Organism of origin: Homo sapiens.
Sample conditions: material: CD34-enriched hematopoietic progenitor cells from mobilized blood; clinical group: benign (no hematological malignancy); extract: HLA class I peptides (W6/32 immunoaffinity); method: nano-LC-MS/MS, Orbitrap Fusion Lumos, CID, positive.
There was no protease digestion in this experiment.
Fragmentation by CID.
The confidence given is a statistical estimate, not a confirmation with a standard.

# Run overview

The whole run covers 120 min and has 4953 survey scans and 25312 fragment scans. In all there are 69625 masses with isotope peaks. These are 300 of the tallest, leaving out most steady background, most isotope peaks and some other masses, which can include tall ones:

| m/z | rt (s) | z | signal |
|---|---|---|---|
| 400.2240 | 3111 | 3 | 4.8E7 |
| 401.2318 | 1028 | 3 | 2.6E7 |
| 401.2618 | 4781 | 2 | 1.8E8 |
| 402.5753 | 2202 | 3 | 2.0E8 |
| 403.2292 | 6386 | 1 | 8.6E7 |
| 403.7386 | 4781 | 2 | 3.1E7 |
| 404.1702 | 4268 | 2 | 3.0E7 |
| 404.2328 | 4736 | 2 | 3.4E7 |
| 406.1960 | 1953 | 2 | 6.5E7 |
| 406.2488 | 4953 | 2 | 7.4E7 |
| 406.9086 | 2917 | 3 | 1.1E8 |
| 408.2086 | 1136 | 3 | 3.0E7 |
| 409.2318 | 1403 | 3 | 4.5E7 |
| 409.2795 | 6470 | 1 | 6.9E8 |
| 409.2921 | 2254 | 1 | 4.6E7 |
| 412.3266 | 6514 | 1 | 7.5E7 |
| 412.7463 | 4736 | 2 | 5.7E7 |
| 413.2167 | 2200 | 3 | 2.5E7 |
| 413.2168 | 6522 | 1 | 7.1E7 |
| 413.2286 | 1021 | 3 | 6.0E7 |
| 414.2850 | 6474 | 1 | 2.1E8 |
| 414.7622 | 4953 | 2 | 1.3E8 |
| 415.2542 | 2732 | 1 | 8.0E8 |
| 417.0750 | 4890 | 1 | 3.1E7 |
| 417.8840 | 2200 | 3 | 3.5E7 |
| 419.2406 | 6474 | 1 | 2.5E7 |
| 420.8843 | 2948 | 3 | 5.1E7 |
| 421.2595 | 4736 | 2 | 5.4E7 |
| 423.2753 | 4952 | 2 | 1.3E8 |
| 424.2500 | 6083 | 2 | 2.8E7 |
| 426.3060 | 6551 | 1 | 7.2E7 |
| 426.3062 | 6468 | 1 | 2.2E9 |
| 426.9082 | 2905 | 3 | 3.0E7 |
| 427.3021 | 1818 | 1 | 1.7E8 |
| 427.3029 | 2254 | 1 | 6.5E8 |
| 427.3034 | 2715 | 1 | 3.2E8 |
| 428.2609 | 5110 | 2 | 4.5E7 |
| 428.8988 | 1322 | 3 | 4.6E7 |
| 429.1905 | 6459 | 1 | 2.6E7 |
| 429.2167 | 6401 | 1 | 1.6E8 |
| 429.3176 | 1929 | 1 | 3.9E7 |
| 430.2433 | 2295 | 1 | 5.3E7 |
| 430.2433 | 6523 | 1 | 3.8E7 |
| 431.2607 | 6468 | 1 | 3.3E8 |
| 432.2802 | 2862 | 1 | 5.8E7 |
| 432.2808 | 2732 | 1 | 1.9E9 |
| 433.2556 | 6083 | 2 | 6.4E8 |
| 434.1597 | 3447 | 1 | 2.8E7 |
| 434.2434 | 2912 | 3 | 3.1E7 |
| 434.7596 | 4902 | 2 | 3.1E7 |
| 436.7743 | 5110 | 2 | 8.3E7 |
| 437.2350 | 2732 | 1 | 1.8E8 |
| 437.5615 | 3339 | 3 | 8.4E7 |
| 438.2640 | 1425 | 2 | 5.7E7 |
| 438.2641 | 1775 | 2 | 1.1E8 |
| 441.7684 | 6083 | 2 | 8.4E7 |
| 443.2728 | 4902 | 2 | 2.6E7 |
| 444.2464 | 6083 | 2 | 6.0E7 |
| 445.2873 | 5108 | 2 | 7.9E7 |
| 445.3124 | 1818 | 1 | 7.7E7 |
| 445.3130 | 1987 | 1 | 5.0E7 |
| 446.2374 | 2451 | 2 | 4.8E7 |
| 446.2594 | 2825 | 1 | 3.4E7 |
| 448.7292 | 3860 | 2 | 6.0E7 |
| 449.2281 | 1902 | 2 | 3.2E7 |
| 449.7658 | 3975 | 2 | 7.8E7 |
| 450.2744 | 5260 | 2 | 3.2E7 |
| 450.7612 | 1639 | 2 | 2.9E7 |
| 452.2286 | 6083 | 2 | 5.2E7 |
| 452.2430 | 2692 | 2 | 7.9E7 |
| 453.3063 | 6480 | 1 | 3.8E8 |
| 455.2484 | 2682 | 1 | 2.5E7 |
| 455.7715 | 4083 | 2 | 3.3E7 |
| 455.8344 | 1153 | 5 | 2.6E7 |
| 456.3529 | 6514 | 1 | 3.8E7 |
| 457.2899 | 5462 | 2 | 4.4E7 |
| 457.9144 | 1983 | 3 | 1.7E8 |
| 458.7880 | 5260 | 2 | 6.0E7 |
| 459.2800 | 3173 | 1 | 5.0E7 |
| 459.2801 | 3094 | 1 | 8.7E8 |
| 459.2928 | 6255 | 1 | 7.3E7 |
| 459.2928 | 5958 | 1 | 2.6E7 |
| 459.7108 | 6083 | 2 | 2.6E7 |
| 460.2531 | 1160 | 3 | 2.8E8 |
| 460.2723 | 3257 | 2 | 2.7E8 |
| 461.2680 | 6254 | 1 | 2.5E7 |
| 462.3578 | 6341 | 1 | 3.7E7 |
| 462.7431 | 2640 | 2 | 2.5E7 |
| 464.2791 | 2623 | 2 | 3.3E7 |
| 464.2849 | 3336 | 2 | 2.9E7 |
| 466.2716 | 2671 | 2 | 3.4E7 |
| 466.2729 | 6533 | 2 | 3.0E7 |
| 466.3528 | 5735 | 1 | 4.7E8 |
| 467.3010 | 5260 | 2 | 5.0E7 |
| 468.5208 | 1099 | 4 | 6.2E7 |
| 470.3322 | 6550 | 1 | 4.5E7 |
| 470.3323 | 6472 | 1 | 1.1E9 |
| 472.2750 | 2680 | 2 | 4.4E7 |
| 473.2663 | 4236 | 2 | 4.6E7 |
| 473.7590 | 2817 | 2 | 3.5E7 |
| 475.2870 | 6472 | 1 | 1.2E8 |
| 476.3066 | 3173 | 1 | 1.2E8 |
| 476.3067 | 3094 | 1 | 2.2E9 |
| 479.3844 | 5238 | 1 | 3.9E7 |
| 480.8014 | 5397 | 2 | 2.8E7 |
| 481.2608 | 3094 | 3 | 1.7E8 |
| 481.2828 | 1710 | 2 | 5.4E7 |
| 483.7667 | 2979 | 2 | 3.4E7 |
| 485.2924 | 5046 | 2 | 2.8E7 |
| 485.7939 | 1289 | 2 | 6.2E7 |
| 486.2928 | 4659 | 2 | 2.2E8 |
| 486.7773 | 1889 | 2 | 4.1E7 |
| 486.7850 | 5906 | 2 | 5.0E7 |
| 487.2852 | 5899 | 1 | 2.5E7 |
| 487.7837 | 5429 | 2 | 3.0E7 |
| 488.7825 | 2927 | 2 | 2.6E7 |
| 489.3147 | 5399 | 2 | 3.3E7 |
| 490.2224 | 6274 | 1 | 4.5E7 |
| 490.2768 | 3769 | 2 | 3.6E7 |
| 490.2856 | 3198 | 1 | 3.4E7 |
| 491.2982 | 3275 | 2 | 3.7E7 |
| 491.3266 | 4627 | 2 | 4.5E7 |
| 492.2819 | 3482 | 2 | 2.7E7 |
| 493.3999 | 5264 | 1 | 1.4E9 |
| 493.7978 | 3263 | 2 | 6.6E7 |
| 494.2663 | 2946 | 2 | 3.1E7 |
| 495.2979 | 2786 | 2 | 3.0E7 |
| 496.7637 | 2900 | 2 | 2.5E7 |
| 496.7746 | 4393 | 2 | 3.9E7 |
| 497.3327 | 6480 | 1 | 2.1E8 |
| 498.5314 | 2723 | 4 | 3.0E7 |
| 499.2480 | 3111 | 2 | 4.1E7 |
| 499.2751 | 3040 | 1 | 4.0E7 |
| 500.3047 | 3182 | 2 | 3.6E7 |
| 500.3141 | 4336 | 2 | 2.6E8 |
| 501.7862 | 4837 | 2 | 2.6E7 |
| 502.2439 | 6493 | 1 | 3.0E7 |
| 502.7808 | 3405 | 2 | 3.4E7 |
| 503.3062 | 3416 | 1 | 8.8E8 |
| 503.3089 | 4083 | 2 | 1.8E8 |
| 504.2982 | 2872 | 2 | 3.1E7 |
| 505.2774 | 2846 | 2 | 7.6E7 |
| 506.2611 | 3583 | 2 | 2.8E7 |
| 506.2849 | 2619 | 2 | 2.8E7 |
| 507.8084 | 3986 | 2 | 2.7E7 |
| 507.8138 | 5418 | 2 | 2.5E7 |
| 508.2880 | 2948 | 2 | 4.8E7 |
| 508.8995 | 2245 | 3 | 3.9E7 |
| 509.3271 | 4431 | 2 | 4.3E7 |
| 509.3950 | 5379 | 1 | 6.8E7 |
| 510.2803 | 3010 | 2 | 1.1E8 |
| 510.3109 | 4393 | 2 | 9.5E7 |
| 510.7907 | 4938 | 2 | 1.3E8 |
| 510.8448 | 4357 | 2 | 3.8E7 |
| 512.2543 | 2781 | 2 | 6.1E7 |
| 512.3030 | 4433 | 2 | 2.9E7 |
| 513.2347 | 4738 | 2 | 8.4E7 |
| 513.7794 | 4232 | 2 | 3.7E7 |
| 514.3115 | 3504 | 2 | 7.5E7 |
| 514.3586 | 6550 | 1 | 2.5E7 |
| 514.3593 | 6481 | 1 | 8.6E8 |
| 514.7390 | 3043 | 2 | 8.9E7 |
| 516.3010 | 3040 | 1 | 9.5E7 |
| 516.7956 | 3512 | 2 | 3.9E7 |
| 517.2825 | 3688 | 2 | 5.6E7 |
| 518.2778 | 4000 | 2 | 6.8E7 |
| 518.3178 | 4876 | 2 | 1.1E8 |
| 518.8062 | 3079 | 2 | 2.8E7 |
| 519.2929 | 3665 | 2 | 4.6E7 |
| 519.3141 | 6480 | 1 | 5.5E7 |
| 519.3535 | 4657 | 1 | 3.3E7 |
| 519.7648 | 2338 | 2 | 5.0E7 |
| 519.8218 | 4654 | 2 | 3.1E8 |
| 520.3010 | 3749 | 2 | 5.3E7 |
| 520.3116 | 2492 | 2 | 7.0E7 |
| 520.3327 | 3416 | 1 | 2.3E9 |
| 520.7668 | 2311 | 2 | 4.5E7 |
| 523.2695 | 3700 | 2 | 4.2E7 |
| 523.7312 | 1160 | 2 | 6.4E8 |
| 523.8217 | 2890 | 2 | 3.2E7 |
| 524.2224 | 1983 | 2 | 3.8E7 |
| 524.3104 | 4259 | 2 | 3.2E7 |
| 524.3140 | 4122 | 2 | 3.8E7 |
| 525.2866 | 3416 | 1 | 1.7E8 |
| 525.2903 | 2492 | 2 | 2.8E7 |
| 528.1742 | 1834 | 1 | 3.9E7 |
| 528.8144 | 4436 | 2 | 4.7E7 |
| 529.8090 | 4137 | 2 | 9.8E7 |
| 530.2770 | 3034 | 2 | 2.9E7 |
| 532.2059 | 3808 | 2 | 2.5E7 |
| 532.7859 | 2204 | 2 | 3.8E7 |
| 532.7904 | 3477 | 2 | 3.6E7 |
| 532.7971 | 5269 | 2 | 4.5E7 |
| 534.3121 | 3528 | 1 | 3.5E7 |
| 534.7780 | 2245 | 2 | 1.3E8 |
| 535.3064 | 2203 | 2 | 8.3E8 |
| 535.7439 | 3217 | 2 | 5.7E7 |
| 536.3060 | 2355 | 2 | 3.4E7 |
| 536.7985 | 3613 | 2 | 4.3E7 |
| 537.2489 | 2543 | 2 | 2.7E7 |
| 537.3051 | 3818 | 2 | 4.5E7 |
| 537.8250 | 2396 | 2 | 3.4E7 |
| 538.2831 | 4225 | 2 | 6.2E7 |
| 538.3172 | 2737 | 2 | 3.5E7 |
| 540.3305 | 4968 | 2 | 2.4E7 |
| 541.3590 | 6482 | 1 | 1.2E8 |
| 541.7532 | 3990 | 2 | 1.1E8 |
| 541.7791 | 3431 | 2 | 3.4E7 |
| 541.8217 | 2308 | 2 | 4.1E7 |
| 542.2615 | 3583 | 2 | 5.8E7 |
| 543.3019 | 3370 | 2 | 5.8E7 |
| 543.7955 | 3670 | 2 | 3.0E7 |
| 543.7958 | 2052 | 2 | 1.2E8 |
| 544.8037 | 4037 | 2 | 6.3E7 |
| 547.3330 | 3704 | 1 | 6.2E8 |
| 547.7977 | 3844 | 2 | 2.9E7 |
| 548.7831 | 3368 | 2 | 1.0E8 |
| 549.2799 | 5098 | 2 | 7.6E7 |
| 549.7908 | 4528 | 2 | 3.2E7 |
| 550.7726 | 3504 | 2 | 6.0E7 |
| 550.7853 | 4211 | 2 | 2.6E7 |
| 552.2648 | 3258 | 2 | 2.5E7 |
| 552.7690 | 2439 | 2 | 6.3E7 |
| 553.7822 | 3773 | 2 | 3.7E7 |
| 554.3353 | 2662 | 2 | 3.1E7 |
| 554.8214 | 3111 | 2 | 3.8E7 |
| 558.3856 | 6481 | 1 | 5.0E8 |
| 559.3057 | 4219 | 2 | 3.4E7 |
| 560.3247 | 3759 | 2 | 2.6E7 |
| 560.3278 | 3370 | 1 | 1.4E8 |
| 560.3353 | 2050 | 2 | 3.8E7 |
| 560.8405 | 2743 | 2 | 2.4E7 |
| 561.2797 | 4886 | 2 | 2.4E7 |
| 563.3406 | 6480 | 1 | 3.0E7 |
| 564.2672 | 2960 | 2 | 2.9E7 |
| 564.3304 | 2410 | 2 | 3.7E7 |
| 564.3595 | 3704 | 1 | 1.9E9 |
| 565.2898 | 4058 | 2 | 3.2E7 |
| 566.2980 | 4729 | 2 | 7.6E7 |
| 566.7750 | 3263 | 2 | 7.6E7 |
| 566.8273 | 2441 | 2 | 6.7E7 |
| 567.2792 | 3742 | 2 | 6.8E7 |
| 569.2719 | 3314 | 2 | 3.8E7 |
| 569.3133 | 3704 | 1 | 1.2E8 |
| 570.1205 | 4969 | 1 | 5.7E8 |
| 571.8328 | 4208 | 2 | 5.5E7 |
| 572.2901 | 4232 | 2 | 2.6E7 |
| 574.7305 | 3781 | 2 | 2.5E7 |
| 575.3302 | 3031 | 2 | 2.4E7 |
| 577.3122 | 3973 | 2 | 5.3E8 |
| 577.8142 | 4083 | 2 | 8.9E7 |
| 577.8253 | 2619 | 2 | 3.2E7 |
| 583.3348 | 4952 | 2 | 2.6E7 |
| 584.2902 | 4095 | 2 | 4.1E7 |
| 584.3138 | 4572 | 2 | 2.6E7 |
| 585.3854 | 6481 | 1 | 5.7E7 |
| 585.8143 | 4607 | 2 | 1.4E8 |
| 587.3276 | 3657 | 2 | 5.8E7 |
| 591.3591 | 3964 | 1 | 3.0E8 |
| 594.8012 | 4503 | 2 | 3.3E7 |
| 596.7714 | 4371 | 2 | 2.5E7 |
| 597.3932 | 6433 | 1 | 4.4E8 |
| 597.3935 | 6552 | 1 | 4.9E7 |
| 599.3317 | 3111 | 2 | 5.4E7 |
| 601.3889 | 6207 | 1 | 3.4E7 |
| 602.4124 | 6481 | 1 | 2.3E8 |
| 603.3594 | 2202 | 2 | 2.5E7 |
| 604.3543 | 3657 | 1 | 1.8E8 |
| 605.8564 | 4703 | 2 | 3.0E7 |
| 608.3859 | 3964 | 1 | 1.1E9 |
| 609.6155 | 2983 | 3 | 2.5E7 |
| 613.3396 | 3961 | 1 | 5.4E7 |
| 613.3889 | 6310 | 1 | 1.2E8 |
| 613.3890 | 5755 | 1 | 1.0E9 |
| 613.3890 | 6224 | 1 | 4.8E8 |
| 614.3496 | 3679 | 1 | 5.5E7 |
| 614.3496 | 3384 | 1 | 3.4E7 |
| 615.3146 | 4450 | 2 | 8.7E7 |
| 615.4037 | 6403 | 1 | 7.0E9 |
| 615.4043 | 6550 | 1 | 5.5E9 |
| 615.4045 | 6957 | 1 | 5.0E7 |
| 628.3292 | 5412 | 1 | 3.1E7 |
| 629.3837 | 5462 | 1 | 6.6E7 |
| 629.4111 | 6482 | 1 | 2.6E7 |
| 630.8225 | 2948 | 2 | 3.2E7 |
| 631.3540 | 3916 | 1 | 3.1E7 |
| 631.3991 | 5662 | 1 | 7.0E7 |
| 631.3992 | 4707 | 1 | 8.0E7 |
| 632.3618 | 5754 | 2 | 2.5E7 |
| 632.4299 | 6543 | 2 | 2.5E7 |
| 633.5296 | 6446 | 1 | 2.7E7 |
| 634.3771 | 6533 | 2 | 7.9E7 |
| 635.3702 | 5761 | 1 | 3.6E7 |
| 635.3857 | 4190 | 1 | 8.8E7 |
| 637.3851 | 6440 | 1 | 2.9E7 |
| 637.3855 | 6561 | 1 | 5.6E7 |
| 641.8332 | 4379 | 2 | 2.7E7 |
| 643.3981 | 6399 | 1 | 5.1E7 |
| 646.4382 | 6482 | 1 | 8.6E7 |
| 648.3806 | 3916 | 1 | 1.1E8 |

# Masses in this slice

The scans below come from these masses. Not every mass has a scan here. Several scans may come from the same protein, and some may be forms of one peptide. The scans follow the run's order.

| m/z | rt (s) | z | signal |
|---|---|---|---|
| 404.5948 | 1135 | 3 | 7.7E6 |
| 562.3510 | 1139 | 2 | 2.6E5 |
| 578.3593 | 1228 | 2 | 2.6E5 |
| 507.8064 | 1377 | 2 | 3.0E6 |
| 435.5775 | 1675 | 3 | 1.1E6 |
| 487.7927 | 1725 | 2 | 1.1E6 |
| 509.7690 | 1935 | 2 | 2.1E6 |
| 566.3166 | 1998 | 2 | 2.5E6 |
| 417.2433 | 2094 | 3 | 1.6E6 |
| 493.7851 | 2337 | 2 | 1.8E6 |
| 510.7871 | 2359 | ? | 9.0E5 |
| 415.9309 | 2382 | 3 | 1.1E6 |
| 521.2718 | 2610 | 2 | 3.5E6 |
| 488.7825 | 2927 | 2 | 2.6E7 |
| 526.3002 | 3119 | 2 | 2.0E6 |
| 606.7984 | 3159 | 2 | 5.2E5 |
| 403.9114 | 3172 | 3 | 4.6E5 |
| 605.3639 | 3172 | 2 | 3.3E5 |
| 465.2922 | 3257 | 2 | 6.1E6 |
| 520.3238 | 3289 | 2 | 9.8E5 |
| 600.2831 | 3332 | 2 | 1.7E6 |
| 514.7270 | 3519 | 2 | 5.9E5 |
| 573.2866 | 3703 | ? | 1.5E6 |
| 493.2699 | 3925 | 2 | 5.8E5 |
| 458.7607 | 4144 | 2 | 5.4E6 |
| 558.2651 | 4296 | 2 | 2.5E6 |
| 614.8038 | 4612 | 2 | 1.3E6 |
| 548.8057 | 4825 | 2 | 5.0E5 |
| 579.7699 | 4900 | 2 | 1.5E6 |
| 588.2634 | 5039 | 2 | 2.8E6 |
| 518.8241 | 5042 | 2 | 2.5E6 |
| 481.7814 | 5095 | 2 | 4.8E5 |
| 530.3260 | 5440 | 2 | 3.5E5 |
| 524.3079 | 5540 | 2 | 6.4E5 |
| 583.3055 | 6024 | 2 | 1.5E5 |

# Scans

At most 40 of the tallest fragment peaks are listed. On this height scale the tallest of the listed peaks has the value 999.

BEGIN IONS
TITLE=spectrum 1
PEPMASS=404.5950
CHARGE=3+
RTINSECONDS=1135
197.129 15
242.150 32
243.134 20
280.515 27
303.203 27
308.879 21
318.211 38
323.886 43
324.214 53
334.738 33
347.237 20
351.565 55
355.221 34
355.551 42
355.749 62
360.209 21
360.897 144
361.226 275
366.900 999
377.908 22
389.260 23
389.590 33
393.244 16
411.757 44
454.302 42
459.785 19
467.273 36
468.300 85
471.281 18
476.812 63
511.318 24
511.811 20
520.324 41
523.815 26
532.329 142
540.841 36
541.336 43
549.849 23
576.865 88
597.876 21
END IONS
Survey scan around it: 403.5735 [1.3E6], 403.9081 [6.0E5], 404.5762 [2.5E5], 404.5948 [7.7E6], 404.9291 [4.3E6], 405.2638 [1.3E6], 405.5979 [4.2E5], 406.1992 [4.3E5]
Match: RRKLRELQL
Posterior probability: 0.45
Also possible: RRKIRELQL, 0.45
Leucine and isoleucine cannot be told apart here.
Fragment assignments, taking the likeliest candidate: 242.150 [y2-H2O+], 243.134 [y2-NH3+], 347.237 [b5-NH3++], 355.749 [b5++], 411.757 [b6-NH3++], 468.300 [b7-NH3++], 476.812 [b7++], 532.329 [b8-NH3++], 540.841 [b8++]

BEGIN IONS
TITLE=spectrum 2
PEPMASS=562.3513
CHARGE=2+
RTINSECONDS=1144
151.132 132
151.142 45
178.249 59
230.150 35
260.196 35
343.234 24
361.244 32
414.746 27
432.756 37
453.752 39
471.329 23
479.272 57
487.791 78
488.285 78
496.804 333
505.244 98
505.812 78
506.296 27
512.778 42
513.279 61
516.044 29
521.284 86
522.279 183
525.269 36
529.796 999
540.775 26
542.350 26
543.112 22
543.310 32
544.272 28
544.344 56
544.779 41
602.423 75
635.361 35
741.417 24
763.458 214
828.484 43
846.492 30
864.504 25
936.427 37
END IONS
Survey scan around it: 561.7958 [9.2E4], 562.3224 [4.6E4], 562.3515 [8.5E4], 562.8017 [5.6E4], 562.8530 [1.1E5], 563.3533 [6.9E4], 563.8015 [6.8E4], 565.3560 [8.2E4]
Match: HRIDLKTKI
Posterior probability: 0.99
Fragment assignments: 260.196 [y2+], 343.234 [y3-H2O+], 361.244 [y3+], 432.756 [b7++], 471.329 [y4-H2O+], 488.285 [b8-NH3++], 496.804 [b8++], 522.279 [b4+], 602.423 [y5+], 635.361 [b5+], 763.458 [b6+], 846.492 [b7-H2O+], 864.504 [b7+]

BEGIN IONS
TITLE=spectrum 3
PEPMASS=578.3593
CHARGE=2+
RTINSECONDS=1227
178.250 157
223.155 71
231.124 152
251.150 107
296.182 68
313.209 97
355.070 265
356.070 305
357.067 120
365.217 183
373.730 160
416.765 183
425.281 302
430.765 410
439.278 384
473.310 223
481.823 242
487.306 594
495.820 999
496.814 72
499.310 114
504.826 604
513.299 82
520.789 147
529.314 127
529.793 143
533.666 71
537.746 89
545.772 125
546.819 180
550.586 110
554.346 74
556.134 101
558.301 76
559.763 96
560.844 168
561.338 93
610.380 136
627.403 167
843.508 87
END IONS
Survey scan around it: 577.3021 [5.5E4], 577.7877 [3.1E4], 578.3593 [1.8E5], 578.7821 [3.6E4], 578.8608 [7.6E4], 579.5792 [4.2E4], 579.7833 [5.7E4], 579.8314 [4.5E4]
Match: RRSVKHILF
Posterior probability: 0.99
Fragment assignments: 223.155 [internal-HI-CO], 251.150 [internal-HI], 296.182 [b2-NH3+], 313.209 [b2+], 373.730 [b6-H2O++], 430.765 [b7-NH3++], 439.278 [b7++], 487.306 [b8-NH3++], 495.820 [b8++], 499.310 [b4+], 529.314 [y4+], 610.380 [b5-NH3+], 627.403 [b5+], 843.508 [y7+]

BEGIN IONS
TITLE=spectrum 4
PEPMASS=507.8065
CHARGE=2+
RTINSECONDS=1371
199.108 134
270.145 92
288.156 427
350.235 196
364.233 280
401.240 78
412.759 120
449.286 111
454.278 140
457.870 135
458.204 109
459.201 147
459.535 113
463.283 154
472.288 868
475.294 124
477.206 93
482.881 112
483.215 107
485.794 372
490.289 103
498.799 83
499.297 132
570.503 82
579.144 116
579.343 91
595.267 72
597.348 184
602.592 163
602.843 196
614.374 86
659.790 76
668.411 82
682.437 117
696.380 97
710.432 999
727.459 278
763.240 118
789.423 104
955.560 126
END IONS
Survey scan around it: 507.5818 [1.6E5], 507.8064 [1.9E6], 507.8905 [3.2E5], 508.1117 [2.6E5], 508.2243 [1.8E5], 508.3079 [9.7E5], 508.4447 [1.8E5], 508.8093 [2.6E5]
Match: RRSTILPTA
Posterior probability: 0.99
Fragment assignments: 199.108 [internal-PT], 270.145 [y3-H2O+], 288.156 [y3+], 364.233 [b6++], 401.240 [y4+], 412.759 [b7++], 454.278 [b8-H2O++], 463.283 [b8++], 498.799 [precursor-H2O++], 499.297 [precursor-NH3++], 597.348 [b5-NH3+], 614.374 [b5+], 710.432 [b6-NH3+], 727.459 [b6+]

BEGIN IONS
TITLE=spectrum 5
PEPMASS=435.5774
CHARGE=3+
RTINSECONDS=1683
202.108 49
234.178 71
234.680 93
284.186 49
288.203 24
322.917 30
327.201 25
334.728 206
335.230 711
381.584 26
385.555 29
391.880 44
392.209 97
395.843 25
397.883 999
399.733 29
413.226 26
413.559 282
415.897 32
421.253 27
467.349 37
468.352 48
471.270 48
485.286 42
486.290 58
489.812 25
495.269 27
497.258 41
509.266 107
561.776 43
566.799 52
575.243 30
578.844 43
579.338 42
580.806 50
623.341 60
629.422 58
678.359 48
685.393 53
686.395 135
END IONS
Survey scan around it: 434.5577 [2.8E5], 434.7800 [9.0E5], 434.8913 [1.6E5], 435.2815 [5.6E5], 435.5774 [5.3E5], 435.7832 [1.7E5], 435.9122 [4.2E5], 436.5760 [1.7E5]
Match: RRNSINFERL
Posterior probability: 0.60
Also possible: none of these, 0.40
Fragment assignments: 288.203 [y2+], 497.258 [b4-NH3+], 509.266 [b8++], 678.359 [y5+]

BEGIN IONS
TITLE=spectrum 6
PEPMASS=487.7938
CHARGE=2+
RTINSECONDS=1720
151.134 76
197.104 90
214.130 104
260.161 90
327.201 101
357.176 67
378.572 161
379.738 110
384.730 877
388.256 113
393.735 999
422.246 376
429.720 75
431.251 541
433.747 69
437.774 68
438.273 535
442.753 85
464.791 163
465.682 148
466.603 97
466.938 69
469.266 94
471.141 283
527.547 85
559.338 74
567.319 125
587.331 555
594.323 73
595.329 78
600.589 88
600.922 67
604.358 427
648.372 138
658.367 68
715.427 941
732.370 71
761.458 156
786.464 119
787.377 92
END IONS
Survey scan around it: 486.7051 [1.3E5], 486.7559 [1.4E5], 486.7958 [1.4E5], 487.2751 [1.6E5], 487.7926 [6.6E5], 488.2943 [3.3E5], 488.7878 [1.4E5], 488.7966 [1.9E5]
Match: GRLPYKAGL
Posterior probability: 0.99
Fragment assignments: 197.104 [b2-NH3+], 214.130 [b2+], 260.161 [y3+], 384.730 [b7-H2O++], 388.256 [y4+], 393.735 [b7++], 422.246 [b8++], 559.338 [a5+], 587.331 [b5+], 648.372 [y6+], 715.427 [b6+], 761.458 [y7+], 786.464 [b7+]

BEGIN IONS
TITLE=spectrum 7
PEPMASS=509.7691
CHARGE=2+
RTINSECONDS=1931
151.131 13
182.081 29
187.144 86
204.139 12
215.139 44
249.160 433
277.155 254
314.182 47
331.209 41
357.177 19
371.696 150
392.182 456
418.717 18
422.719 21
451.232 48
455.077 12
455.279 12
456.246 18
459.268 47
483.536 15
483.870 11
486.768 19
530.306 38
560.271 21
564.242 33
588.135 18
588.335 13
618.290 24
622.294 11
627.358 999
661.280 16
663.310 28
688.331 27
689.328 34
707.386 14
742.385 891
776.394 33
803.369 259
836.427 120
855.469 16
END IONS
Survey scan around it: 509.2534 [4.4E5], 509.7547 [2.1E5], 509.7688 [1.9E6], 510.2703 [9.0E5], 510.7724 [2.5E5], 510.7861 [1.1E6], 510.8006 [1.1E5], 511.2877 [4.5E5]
Match: YLDPAQRGV
Posterior probability: 0.99
Fragment assignments: 249.160 [a2+], 277.155 [b2+], 314.182 [y6++], 331.209 [y3+], 371.696 [y7++], 392.182 [b3+], 422.719 [b7++], 451.232 [b8++], 459.268 [y4+], 530.306 [y5+], 560.271 [b5+], 627.358 [y6+], 688.331 [b6+], 742.385 [y7+], 855.469 [y8+]
Probably co-isolated: TINAAHVEY (2+, m/z 509.25): 182.081 [y1+], 215.139 [b2+], 618.290 [y5+], 689.328 [y6+], 707.386 [b7+], 803.369 [y7+], 836.427 [b8+]

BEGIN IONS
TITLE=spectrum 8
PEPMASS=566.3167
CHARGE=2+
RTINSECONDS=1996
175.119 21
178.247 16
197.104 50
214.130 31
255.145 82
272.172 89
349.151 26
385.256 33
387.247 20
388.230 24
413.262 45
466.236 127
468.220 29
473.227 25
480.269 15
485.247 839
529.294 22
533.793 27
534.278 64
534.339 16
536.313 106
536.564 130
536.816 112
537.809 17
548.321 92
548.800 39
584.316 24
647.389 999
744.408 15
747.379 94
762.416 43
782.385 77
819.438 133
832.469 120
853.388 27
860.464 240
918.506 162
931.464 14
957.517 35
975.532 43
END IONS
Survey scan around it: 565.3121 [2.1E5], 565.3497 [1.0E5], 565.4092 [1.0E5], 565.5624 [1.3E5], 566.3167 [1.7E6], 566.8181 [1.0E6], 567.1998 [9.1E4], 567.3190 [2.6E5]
Match: GRVGDVYIPR
Posterior probability: 0.99
Fragment assignments: 175.119 [y1+], 197.104 [b2-NH3+], 214.130 [b2+], 255.145 [y2-NH3+], 272.172 [y2+], 385.256 [y3+], 468.220 [b5-NH3+], 485.247 [b5+], 529.294 [y9-NH3++], 537.809 [y9++], 548.321 [y4+], 584.316 [b6+], 647.389 [y5+], 744.408 [y6-H2O+], 747.379 [b7+], 762.416 [y6+], 819.438 [y7+], 832.469 [a8+], 860.464 [b8+], 918.506 [y8+], 957.517 [b9+]

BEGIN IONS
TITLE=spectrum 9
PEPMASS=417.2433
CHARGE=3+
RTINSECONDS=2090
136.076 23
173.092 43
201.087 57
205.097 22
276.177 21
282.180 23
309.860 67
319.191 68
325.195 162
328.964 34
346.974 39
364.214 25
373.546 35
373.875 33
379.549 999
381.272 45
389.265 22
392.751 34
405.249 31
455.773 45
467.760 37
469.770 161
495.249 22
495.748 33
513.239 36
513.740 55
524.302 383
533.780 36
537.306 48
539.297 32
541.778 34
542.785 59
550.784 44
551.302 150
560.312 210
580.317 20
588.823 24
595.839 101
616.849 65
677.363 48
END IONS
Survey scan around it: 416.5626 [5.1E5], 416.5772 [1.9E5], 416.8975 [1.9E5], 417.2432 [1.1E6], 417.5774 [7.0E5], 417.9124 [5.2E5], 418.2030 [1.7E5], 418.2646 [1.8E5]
Match: RRIFPREYL
Posterior probability: 0.90
Fragment assignments: 136.076 [Imm-Y], 405.249 [b6-NH3++], 469.770 [b7-NH3++], 551.302 [b8-NH3++], 580.317 [y4+], 677.363 [y5+]

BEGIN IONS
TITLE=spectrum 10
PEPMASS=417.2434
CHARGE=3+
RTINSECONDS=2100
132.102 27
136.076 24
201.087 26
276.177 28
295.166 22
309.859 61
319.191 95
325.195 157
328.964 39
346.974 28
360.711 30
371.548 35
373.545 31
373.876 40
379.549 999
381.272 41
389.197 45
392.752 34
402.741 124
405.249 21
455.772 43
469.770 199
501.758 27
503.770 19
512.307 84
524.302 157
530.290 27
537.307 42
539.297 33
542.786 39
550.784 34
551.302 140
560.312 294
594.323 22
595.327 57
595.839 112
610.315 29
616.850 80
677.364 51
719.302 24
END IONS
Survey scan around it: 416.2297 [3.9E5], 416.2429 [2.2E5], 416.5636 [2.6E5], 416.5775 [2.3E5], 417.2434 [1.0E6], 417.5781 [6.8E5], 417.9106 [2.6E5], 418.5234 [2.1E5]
Match: RRIFPREYL
Posterior probability: 0.90
Fragment assignments: 132.102 [y1+], 136.076 [Imm-Y], 295.166 [y2+], 405.249 [b6-NH3++], 469.770 [b7-NH3++], 551.302 [b8-NH3++], 677.364 [y5+]

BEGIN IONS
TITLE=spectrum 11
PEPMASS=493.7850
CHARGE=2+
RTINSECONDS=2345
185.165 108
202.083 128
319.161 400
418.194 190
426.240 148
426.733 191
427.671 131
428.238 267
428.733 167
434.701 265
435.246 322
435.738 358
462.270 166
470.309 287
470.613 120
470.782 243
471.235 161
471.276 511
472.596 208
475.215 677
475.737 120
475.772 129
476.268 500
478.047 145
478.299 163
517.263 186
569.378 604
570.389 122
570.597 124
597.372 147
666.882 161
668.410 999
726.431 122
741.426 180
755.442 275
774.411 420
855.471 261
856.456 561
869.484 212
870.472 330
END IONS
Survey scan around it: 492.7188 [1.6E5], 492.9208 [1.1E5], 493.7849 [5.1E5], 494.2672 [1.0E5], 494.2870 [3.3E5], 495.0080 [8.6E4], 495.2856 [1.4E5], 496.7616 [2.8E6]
Match: VLDRLASNV
Posterior probability: 0.99
Fragment assignments: 185.165 [a2+], 319.161 [y3+], 426.240 [b8-H2O++], 426.733 [b8-NH3++], 435.246 [b8++], 435.738 [y8-NH3++], 569.378 [a5+], 597.372 [b5+], 668.410 [b6+], 755.442 [b7+], 774.411 [y7+], 869.484 [b8+], 870.472 [y8-NH3+]

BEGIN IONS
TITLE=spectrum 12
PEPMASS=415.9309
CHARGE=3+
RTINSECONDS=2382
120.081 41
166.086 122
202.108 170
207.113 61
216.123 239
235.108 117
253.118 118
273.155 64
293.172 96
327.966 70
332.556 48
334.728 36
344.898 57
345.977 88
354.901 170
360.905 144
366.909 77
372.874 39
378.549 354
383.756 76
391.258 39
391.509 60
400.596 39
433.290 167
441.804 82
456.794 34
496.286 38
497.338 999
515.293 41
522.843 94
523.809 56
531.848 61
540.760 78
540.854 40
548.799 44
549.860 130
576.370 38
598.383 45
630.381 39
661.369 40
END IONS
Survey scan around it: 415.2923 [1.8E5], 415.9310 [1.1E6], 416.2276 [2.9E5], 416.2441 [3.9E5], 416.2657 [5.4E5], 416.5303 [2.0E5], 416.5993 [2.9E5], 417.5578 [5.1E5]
Match: RRINLLVKSF
Posterior probability: 0.90
Fragment assignments: 120.081 [Imm-F], 166.086 [y1+], 235.108 [y2-H2O+], 253.118 [y2+], 383.756 [b6++], 433.290 [b7++], 497.338 [b8++], 531.848 [b9-H2O++], 540.854 [b9++]

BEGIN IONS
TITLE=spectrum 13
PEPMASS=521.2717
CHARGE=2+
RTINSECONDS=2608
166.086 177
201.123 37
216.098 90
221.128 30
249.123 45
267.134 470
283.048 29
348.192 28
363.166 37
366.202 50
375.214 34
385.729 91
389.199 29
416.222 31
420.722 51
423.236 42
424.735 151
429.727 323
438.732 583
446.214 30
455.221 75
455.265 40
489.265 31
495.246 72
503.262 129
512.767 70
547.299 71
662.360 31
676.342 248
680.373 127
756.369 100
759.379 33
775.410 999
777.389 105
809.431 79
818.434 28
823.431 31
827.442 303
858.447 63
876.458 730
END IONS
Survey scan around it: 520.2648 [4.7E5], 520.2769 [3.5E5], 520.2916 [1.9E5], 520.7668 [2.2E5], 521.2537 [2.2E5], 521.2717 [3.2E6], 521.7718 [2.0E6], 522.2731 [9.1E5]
Match: FARATEVTF
Posterior probability: 0.99
Fragment assignments: 166.086 [y1+], 201.123 [internal-VT], 249.123 [y2-H2O+], 267.134 [y2+], 348.192 [y3-H2O+], 366.202 [y3+], 375.214 [b3+], 429.727 [b8-H2O++], 438.732 [b8++], 495.246 [y4+], 547.299 [b5+], 676.342 [b6+], 775.410 [b7+], 823.431 [y7+], 858.447 [b8-H2O+], 876.458 [b8+]

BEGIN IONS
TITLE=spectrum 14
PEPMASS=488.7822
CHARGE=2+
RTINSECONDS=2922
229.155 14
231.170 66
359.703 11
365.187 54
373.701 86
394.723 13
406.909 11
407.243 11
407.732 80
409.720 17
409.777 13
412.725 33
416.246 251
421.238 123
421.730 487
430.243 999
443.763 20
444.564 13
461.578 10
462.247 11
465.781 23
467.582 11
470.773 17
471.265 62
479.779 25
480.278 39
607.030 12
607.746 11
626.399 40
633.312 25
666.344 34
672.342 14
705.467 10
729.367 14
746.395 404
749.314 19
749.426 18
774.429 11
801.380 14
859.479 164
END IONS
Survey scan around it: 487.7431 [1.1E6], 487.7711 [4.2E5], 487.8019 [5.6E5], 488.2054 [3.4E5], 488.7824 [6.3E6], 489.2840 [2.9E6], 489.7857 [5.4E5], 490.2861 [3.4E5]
Match: ARFSGNLLV
Posterior probability: 0.99
Fragment assignments: 231.170 [y2+], 365.187 [b7-NH3++], 373.701 [b7++], 421.238 [b8-H2O++], 421.730 [b8-NH3++], 430.243 [b8++], 462.247 [b4+], 479.779 [precursor-H2O++], 633.312 [b6+], 729.367 [b7-NH3+], 746.395 [b7+], 749.426 [y7+], 859.479 [b8+]

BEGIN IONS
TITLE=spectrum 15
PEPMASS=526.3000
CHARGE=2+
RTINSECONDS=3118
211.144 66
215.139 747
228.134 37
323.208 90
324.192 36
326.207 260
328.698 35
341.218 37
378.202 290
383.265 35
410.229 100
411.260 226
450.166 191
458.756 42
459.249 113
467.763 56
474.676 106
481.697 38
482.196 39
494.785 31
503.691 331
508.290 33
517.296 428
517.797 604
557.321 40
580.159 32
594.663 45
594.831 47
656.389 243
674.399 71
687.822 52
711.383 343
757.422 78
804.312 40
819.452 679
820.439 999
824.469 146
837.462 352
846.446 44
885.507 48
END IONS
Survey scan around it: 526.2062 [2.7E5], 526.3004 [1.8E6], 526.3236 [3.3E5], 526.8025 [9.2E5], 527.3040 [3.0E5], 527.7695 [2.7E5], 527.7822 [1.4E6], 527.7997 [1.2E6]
Match: QVIPHVYPV
Posterior probability: 0.99
Fragment assignments: 211.144 [internal-IP], 215.139 [y2+], 228.134 [b2+], 323.208 [b3-H2O+], 324.192 [b3-NH3+], 328.698 [b6-H2O++], 341.218 [b3+], 378.202 [y3+], 410.229 [b7-H2O++], 458.756 [b8-H2O++], 459.249 [b8-NH3++], 467.763 [b8++], 517.296 [precursor-H2O++], 557.321 [b5-H2O+], 656.389 [b6-H2O+], 674.399 [b6+], 711.383 [y6+], 819.452 [b7-H2O+], 820.439 [b7-NH3+], 824.469 [y7+], 837.462 [b7+]

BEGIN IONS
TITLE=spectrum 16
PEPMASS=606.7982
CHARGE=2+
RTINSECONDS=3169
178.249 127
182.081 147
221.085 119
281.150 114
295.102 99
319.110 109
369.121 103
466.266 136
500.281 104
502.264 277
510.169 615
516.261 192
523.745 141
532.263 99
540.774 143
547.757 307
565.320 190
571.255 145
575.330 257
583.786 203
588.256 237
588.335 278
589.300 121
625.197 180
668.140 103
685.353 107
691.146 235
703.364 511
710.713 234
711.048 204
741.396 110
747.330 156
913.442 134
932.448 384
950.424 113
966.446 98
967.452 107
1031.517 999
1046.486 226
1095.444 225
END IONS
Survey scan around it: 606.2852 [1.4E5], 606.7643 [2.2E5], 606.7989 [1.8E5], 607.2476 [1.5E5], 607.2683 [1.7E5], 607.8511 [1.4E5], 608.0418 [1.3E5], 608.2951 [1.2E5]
Match: GELGDGAFGKVY
Posterior probability: 0.90
Fragment assignments: 182.081 [y1+], 281.150 [y2+], 466.266 [y4+], 516.261 [b11++], 741.396 [y7+], 747.330 [b8+], 913.442 [y9+], 932.448 [b10+], 1031.517 [b11+]

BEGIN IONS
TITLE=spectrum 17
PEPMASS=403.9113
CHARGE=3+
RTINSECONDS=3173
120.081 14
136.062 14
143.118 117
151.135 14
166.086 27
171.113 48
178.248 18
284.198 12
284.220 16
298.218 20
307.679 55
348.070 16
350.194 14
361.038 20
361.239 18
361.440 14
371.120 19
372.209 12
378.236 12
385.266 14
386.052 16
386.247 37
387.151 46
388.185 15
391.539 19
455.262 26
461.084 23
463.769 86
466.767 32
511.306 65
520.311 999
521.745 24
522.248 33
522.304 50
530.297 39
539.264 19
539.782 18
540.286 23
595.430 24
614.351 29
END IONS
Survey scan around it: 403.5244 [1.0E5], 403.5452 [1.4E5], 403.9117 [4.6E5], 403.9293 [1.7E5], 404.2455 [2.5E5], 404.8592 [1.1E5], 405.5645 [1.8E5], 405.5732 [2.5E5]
Match: GILTKELLHSV
Posterior probability: 0.90
Fragment assignments: 143.118 [a2+], 171.113 [b2+], 284.198 [b3+], 378.236 [b7++], 455.262 [y4+], 463.769 [y8++], 511.306 [y9-H2O++], 520.311 [y9++]

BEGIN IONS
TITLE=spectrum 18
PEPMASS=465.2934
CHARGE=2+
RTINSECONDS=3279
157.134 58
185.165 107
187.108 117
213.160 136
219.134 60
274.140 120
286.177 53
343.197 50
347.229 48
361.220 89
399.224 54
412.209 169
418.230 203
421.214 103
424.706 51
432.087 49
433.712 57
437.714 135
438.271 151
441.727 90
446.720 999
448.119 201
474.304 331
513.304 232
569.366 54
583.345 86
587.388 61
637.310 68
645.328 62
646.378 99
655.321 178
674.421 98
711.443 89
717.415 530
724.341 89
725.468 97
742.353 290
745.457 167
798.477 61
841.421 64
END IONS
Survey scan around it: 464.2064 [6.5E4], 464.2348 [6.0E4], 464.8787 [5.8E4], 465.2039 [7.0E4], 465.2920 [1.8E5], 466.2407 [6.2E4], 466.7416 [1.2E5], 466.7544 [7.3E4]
Match: ALASLIRSV
Posterior probability: 0.95
Fragment assignments: 157.134 [a2+], 187.108 [y2-H2O+], 343.197 [b4+], 361.220 [y3+], 438.271 [b5-H2O+], 474.304 [y4+], 569.366 [b6+], 587.388 [y5+], 674.421 [y6+], 725.468 [b7+], 745.457 [y7+]
Probably co-isolated: VLADALKSI (2+, m/z 465.29): 213.160 [b2+], 219.134 [y2+], 347.229 [y3+], 399.224 [b4+], 583.345 [b6+], 646.378 [y6+], 711.443 [b7+], 717.415 [y7+], 798.477 [b8+]

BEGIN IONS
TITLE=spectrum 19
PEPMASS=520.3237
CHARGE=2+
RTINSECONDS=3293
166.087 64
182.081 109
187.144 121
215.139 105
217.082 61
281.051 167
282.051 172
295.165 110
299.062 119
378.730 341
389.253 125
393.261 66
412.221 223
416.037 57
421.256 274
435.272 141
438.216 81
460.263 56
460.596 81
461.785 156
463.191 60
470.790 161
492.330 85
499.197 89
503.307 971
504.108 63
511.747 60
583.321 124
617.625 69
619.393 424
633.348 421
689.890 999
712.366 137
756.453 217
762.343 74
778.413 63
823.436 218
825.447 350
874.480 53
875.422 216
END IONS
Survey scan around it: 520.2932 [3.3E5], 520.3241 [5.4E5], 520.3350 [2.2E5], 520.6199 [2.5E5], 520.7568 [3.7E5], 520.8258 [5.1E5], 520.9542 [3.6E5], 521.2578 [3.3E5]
Match: GLLHVFVRV
Posterior probability: 0.99
Fragment assignments: 378.730 [y6++], 393.261 [a4+], 421.256 [b4+], 435.272 [y7++], 461.785 [b8++], 619.393 [y5+], 756.453 [y6+]

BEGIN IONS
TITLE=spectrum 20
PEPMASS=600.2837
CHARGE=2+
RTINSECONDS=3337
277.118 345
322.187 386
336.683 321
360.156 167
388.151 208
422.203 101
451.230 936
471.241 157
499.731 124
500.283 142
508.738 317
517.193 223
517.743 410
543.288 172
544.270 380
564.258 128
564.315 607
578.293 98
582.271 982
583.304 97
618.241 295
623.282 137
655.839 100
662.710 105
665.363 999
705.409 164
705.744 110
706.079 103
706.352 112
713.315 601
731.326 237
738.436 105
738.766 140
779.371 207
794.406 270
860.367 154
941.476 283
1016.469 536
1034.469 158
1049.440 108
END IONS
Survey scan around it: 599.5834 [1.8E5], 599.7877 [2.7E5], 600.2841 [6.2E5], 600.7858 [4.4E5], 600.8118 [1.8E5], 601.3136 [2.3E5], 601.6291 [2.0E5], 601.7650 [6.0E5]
Match: EEFETIERF
Posterior probability: 0.99
Fragment assignments: 277.118 [internal-EF], 322.187 [y2+], 388.151 [b3-H2O+], 451.230 [y3+], 471.241 [y7++], 500.283 [internal-TIER], 508.738 [b8-H2O++], 517.193 [b4-H2O+], 517.743 [b8++], 564.315 [y4+], 618.241 [b5-H2O+], 665.363 [y5+], 731.326 [b6-H2O+], 794.406 [y6+], 860.367 [b7-H2O+], 941.476 [y7+], 1016.469 [b8-H2O+]

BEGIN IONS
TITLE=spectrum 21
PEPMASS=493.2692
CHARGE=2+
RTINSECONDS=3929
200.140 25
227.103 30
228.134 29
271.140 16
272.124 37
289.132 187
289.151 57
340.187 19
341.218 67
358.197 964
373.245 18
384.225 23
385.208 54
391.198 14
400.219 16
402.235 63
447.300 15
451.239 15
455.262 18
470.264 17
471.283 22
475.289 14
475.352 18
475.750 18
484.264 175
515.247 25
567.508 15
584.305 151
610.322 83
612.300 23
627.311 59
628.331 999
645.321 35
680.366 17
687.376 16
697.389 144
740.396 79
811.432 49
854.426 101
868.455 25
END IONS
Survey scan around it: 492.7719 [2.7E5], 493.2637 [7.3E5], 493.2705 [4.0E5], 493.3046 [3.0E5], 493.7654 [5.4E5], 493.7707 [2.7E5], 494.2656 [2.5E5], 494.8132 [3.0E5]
Match: NLINEINGV
Posterior probability: 0.99
Fragment assignments: 200.140 [a2+], 228.134 [b2+], 271.140 [y3-H2O+], 272.124 [y3-NH3+], 289.151 [y3+], 341.218 [b3+], 384.225 [y4-H2O+], 385.208 [y4-NH3+], 402.235 [y4+], 455.262 [b4+], 470.264 [internal-LINE], 484.264 [precursor-H2O++], 584.305 [b5+], 627.311 [y6-H2O+], 645.321 [y6+], 680.366 [b6-NH3+], 697.389 [b6+], 740.396 [y7-H2O+], 811.432 [b7+], 868.455 [b8+]
Probably co-isolated: ALSQDIPEI (2+, m/z 493.26): 358.197 [y3+], 400.219 [b4+], 471.283 [y4+], 515.247 [b5+], 628.331 [b6+], 854.426 [b8+]

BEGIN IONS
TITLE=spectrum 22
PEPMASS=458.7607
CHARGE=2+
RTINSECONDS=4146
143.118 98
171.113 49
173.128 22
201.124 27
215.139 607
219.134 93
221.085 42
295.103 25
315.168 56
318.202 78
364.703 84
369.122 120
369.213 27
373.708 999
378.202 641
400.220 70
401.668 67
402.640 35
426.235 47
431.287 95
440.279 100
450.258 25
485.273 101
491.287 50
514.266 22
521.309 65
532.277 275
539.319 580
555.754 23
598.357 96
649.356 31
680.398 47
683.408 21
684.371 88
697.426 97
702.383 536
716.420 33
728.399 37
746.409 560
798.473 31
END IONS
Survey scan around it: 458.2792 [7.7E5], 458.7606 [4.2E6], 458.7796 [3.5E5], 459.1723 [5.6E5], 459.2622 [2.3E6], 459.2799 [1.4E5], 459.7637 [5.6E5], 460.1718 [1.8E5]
Match: GLPGTLYPV
Posterior probability: 0.99
Fragment assignments: 143.118 [a2+], 171.113 [b2+], 215.139 [y2+], 369.213 [internal-LPGT], 378.202 [y3+], 426.235 [b5+], 491.287 [y4+], 521.309 [b6-H2O+], 532.277 [internal-PGTLY], 539.319 [b6+], 649.356 [y6+], 684.371 [b7-H2O+], 702.383 [b7+], 728.399 [y7-H2O+], 746.409 [y7+]

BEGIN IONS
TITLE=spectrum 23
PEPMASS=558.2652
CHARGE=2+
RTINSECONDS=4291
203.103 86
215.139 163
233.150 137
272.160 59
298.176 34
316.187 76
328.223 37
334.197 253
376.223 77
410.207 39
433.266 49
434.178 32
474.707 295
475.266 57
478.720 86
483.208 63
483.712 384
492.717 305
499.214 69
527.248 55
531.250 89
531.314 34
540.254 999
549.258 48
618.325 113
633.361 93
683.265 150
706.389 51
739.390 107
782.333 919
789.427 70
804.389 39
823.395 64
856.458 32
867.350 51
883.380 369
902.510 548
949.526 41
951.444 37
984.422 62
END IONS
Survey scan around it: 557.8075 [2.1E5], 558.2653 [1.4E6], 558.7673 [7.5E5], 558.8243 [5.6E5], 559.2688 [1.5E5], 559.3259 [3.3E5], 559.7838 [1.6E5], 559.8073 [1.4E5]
Match: unknown

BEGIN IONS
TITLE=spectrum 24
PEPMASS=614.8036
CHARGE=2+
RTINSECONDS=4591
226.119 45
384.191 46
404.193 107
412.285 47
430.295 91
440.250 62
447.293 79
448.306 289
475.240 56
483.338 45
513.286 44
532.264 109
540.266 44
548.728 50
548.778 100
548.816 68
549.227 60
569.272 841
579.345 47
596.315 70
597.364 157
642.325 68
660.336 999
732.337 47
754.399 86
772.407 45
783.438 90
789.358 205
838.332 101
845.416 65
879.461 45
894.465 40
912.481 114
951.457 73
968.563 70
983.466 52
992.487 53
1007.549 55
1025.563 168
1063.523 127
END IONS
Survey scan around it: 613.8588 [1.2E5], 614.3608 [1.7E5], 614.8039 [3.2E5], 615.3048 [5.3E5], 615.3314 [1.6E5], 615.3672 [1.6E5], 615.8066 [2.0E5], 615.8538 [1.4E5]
Match: TLPQGYGQFAF
Posterior probability: 0.99
Fragment assignments: 226.119 [internal-PQ], 384.191 [y3+], 404.193 [internal-GQFA], 440.250 [b4+], 569.272 [y5+], 642.325 [b6-H2O+], 660.336 [b6+], 732.337 [y6+], 789.358 [y7+], 845.416 [b8+], 992.487 [b9+], 1063.523 [b10+]

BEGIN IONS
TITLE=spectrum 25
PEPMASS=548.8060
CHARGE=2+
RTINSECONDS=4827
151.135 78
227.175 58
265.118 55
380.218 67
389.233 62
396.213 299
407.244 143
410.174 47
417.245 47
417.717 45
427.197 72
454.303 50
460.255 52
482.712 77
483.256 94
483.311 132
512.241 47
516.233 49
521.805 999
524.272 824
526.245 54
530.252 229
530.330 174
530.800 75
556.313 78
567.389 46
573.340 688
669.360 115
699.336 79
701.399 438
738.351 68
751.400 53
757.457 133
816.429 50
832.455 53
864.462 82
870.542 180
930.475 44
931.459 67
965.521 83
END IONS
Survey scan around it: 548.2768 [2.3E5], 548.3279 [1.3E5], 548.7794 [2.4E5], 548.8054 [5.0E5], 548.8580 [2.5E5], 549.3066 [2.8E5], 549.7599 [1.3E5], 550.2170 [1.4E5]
Match: VFVNIQYTL
Posterior probability: 0.99
Fragment assignments: 265.118 [internal-YT], 396.213 [y3+], 460.255 [b4+], 524.272 [y4+], 556.313 [b5-NH3+], 573.340 [b5+], 701.399 [b6+], 751.400 [y6+], 832.455 [y7-H2O+], 864.462 [b7+]
Probably co-isolated: QLIDAQFNF (2+, m/z 548.28): 427.197 [y3+], 669.360 [b6+], 816.429 [b7+], 930.475 [b8+]

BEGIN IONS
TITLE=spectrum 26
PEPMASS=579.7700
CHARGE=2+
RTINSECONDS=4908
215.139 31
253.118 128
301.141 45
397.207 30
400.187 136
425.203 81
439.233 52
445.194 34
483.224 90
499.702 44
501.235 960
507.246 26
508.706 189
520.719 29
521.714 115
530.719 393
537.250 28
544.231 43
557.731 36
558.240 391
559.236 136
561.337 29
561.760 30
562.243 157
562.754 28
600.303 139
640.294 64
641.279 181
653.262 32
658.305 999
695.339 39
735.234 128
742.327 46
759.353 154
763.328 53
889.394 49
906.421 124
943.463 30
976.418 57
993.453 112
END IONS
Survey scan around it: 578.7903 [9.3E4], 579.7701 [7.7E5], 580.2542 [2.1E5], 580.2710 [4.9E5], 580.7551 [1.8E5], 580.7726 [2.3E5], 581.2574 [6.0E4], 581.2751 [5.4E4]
Match: SELDNVTFSF
Posterior probability: 0.99
Fragment assignments: 253.118 [y2+], 400.187 [y3+], 445.194 [b4+], 483.224 [y4-H2O+], 501.235 [y4+], 559.236 [b5+], 600.303 [y5+], 640.294 [b6-H2O+], 641.279 [b6-NH3+], 658.305 [b6+], 742.327 [b7-NH3+], 759.353 [b7+], 889.394 [b8-NH3+], 906.421 [b8+], 976.418 [b9-NH3+], 993.453 [b9+]

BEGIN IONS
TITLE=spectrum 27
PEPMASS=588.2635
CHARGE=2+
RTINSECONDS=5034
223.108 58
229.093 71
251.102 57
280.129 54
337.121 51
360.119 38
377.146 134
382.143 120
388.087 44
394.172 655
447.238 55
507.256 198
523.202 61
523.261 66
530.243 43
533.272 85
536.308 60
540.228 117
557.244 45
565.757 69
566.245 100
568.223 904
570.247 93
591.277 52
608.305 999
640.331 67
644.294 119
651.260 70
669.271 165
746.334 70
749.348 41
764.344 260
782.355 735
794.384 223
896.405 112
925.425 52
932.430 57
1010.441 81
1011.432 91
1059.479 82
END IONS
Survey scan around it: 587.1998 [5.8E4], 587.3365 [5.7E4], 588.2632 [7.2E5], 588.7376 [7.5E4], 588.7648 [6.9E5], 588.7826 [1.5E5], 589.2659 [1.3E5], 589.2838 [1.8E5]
Match: SYMWTINNF
Posterior probability: 0.99
Fragment assignments: 223.108 [a2+], 229.093 [internal-NN], 251.102 [b2+], 280.129 [y2+], 377.146 [y3-NH3+], 382.143 [b3+], 394.172 [y3+], 507.256 [y4+], 540.228 [a4+], 568.223 [b4+], 591.277 [y5-NH3+], 608.305 [y5+], 651.260 [b5-H2O+], 669.271 [b5+], 764.344 [b6-H2O+], 782.355 [b6+], 794.384 [y6+], 896.405 [b7+], 925.425 [y7+], 1010.441 [b8+]

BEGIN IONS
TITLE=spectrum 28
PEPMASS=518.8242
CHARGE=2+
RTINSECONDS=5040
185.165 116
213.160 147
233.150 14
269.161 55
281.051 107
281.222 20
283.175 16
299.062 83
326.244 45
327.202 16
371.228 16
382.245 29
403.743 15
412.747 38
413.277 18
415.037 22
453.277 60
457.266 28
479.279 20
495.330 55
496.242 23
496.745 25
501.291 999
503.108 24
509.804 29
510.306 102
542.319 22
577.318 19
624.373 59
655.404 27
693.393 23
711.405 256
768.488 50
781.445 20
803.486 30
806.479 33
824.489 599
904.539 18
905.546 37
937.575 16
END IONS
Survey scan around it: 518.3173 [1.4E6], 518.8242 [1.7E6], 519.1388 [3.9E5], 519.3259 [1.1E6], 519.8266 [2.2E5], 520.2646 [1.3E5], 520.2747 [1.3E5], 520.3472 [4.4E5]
Match: VLLSEILHL
Posterior probability: 0.99
Fragment assignments: 185.165 [a2+], 213.160 [b2+], 269.161 [y2+], 326.244 [b3+], 382.245 [y3+], 403.743 [y7-H2O++], 412.747 [y7++], 413.277 [b4+], 453.277 [b8++], 495.330 [y4+], 510.306 [precursor-NH3++], 542.319 [b5+], 624.373 [y5+], 655.404 [b6+], 693.393 [y6-H2O+], 711.405 [y6+], 768.488 [b7+], 806.479 [y7-H2O+], 824.489 [y7+], 905.546 [b8+], 937.575 [y8+]

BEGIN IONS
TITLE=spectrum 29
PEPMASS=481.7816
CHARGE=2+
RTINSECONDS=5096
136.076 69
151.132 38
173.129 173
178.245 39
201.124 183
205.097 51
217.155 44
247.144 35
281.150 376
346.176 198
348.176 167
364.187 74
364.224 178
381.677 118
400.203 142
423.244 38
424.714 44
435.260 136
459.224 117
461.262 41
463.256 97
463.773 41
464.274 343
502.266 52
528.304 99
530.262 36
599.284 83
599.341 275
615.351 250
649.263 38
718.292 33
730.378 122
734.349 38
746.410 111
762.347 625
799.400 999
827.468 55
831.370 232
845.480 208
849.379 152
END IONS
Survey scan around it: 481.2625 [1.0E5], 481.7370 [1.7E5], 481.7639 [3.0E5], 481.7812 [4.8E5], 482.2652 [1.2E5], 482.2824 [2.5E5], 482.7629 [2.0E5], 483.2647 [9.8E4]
Match: ALTEIAFVV
Posterior probability: 0.99
Fragment assignments: 217.155 [y2+], 364.224 [y3+], 435.260 [y4+], 528.304 [b5+], 599.341 [b6+], 746.410 [b7+], 827.468 [b8-H2O+], 845.480 [b8+]

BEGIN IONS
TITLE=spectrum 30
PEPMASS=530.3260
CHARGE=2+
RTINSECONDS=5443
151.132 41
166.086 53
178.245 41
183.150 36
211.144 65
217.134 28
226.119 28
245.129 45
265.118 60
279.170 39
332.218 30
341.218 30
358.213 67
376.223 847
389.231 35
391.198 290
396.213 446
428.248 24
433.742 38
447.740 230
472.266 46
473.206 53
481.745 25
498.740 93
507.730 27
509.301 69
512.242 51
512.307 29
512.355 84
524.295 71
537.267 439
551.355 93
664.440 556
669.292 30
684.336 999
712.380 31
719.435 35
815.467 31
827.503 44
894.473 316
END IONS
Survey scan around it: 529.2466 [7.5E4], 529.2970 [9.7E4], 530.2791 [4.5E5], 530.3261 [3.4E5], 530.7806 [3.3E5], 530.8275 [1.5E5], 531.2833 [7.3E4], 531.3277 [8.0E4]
Match: LLNPLIYTL
Posterior probability: 0.20
Also possible: LLNPIIYTL, 0.20; LINPLIYTI, 0.20; ILNPIIYTL, 0.20; none of these, 0.20
Leucine and isoleucine cannot be told apart here.
Fragment assignments, taking the likeliest candidate: 341.218 [b3+], 396.213 [y3+], 509.301 [y4+], 551.355 [b5+], 664.440 [b6+], 719.435 [y6+], 815.467 [y7-H2O+], 827.503 [b7+]
Probably co-isolated: PQPDVFPLF (2+, m/z 530.28): 166.086 [y1+], 226.119 [b2+], 279.170 [y2+], 376.223 [y3+], 537.267 [b5+], 684.336 [b6+], 894.473 [b8+]

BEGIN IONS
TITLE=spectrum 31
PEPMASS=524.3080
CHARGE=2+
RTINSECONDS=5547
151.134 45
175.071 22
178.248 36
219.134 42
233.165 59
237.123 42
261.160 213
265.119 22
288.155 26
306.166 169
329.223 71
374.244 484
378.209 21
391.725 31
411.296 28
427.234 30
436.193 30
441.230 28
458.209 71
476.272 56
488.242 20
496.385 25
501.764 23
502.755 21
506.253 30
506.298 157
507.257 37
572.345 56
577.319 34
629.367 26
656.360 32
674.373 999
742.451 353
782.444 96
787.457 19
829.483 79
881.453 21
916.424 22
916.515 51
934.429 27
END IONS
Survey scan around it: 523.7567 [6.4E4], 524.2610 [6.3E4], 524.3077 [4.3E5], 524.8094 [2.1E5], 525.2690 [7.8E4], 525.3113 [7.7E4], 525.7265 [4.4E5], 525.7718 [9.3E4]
Match: FLLPTGLSSL
Posterior probability: 0.99
Fragment assignments: 175.071 [internal-SS], 219.134 [y2+], 233.165 [a2+], 261.160 [b2+], 288.155 [y3-H2O+], 306.166 [y3+], 374.244 [b3+], 476.272 [y5+], 572.345 [b5+], 577.319 [y6+], 629.367 [b6+], 656.360 [y7-H2O+], 674.373 [y7+], 742.451 [b7+], 787.457 [y8+], 829.483 [b8+], 916.515 [b9+]

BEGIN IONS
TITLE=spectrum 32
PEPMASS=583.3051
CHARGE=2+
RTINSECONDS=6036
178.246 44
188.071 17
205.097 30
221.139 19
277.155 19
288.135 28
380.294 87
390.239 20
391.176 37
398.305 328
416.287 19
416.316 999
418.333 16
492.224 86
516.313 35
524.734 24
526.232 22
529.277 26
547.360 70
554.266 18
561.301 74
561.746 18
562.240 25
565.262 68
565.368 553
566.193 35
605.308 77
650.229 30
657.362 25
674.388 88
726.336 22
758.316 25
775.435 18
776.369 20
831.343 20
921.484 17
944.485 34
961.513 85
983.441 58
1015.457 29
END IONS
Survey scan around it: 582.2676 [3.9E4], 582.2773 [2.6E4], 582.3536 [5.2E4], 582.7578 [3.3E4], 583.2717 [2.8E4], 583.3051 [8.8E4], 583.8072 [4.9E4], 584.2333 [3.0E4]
Match: LYIGNLTWW
Posterior probability: 0.99
Fragment assignments: 205.097 [y1+], 277.155 [b2+], 390.239 [b3+], 391.176 [y2+], 492.224 [y3+], 561.301 [b5+], 605.308 [y4+], 657.362 [b6-NH3+], 674.388 [b6+], 775.435 [b7+], 776.369 [y6+], 944.485 [b8-NH3+], 961.513 [b8+]

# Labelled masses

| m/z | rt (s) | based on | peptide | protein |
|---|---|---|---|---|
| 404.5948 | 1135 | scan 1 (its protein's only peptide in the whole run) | RRKLRELQL (I or L uncertain) | BEX3 (or a close relative) (rests on one peptide) |
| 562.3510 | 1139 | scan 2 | HRIDLKTKI | CFLAR |
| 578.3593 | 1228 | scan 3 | RRSVKHILF | PTPN7 |
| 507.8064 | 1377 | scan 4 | RRSTILPTA | VCAN |
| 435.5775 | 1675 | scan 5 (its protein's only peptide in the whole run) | RRNSINFERL (uncertain) | CCNG1, if the peptide is right (rests on one peptide) |
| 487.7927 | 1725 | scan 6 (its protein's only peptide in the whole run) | GRLPYKAGL | ARAP1 (rests on one peptide) |
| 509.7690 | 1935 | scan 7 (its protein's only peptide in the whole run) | YLDPAQRGV | METTL26 (rests on one peptide) |
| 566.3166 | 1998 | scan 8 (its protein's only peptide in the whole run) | GRVGDVYIPR | SRSF2 (or a close relative) (rests on one peptide) |
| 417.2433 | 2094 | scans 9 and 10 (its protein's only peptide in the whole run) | RRIFPREYL | PLEKHM3 (rests on one peptide) |
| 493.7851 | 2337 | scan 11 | VLDRLASNV | IKZF1 (or a close relative) |
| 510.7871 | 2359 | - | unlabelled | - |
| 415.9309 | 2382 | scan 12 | RRINLLVKSF | THOC7 |
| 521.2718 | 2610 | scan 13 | FARATEVTF | VCAN |
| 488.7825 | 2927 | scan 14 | ARFSGNLLV | SEC61A1 |
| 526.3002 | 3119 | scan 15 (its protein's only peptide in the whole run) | QVIPHVYPV | LTBP1 (rests on one peptide) |
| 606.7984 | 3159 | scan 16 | GELGDGAFGKVY | STK10 (or a close relative) |
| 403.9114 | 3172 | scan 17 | GILTKELLHSV | MTMR6 |
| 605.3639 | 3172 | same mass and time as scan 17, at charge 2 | GILTKELLHSV | MTMR6 |
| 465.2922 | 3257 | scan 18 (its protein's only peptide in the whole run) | ALASLIRSV | CPQ (rests on one peptide) |
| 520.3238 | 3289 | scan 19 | GLLHVFVRV | EIF4G3 |
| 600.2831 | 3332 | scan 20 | EEFETIERF | CHD1 |
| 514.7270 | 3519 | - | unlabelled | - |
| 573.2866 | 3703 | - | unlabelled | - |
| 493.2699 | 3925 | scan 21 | NLINEINGV | EIF4G3 |
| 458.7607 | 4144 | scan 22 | GLPGTLYPV | IKZF1 |
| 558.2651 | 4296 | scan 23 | unlabelled | - |
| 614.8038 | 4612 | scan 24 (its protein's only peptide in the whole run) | TLPQGYGQFAF | RNF126 (rests on one peptide) |
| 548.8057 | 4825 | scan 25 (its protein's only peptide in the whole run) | VFVNIQYTL | VPS26C (rests on one peptide) |
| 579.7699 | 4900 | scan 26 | SELDNVTFSF | PREX1 |
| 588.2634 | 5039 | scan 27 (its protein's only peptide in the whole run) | SYMWTINNF | SPOPL (or a close relative) (rests on one peptide) |
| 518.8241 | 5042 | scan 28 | VLLSEILHL | EIF4G3 |
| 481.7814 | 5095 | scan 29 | ALTEIAFVV | RALGAPB |
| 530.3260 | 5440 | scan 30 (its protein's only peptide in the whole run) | LLNPLIYTL (only a guess) | OR10G2 (or a close relative), if the peptide is right (rests on one peptide) |
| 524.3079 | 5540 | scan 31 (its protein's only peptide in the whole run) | FLLPTGLSSL | MIF4GD (rests on one peptide) |
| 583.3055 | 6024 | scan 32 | LYIGNLTWW | CPSF6 |

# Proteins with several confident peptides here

- Scans 4 and 13: 2 peptides of Versican core protein (VCAN, P13611). These scans cover residues 1562-1570 and 2056-2064 of its 3396 residues.
- Scans 11 and 22: 2 peptides of DNA-binding protein Ikaros (IKZF1, Q13422). These scans cover residues 231-239 and 263-271 of its 519 residues. 1 of the peptides could also come from a close relative.
- Scans 19, 21 and 28: 3 peptides of Eukaryotic translation initiation factor 4 gamma 3 (EIF4G3, O43432). These scans cover residues 354-362, 1253-1261 and 1354-1362 of its 1585 residues.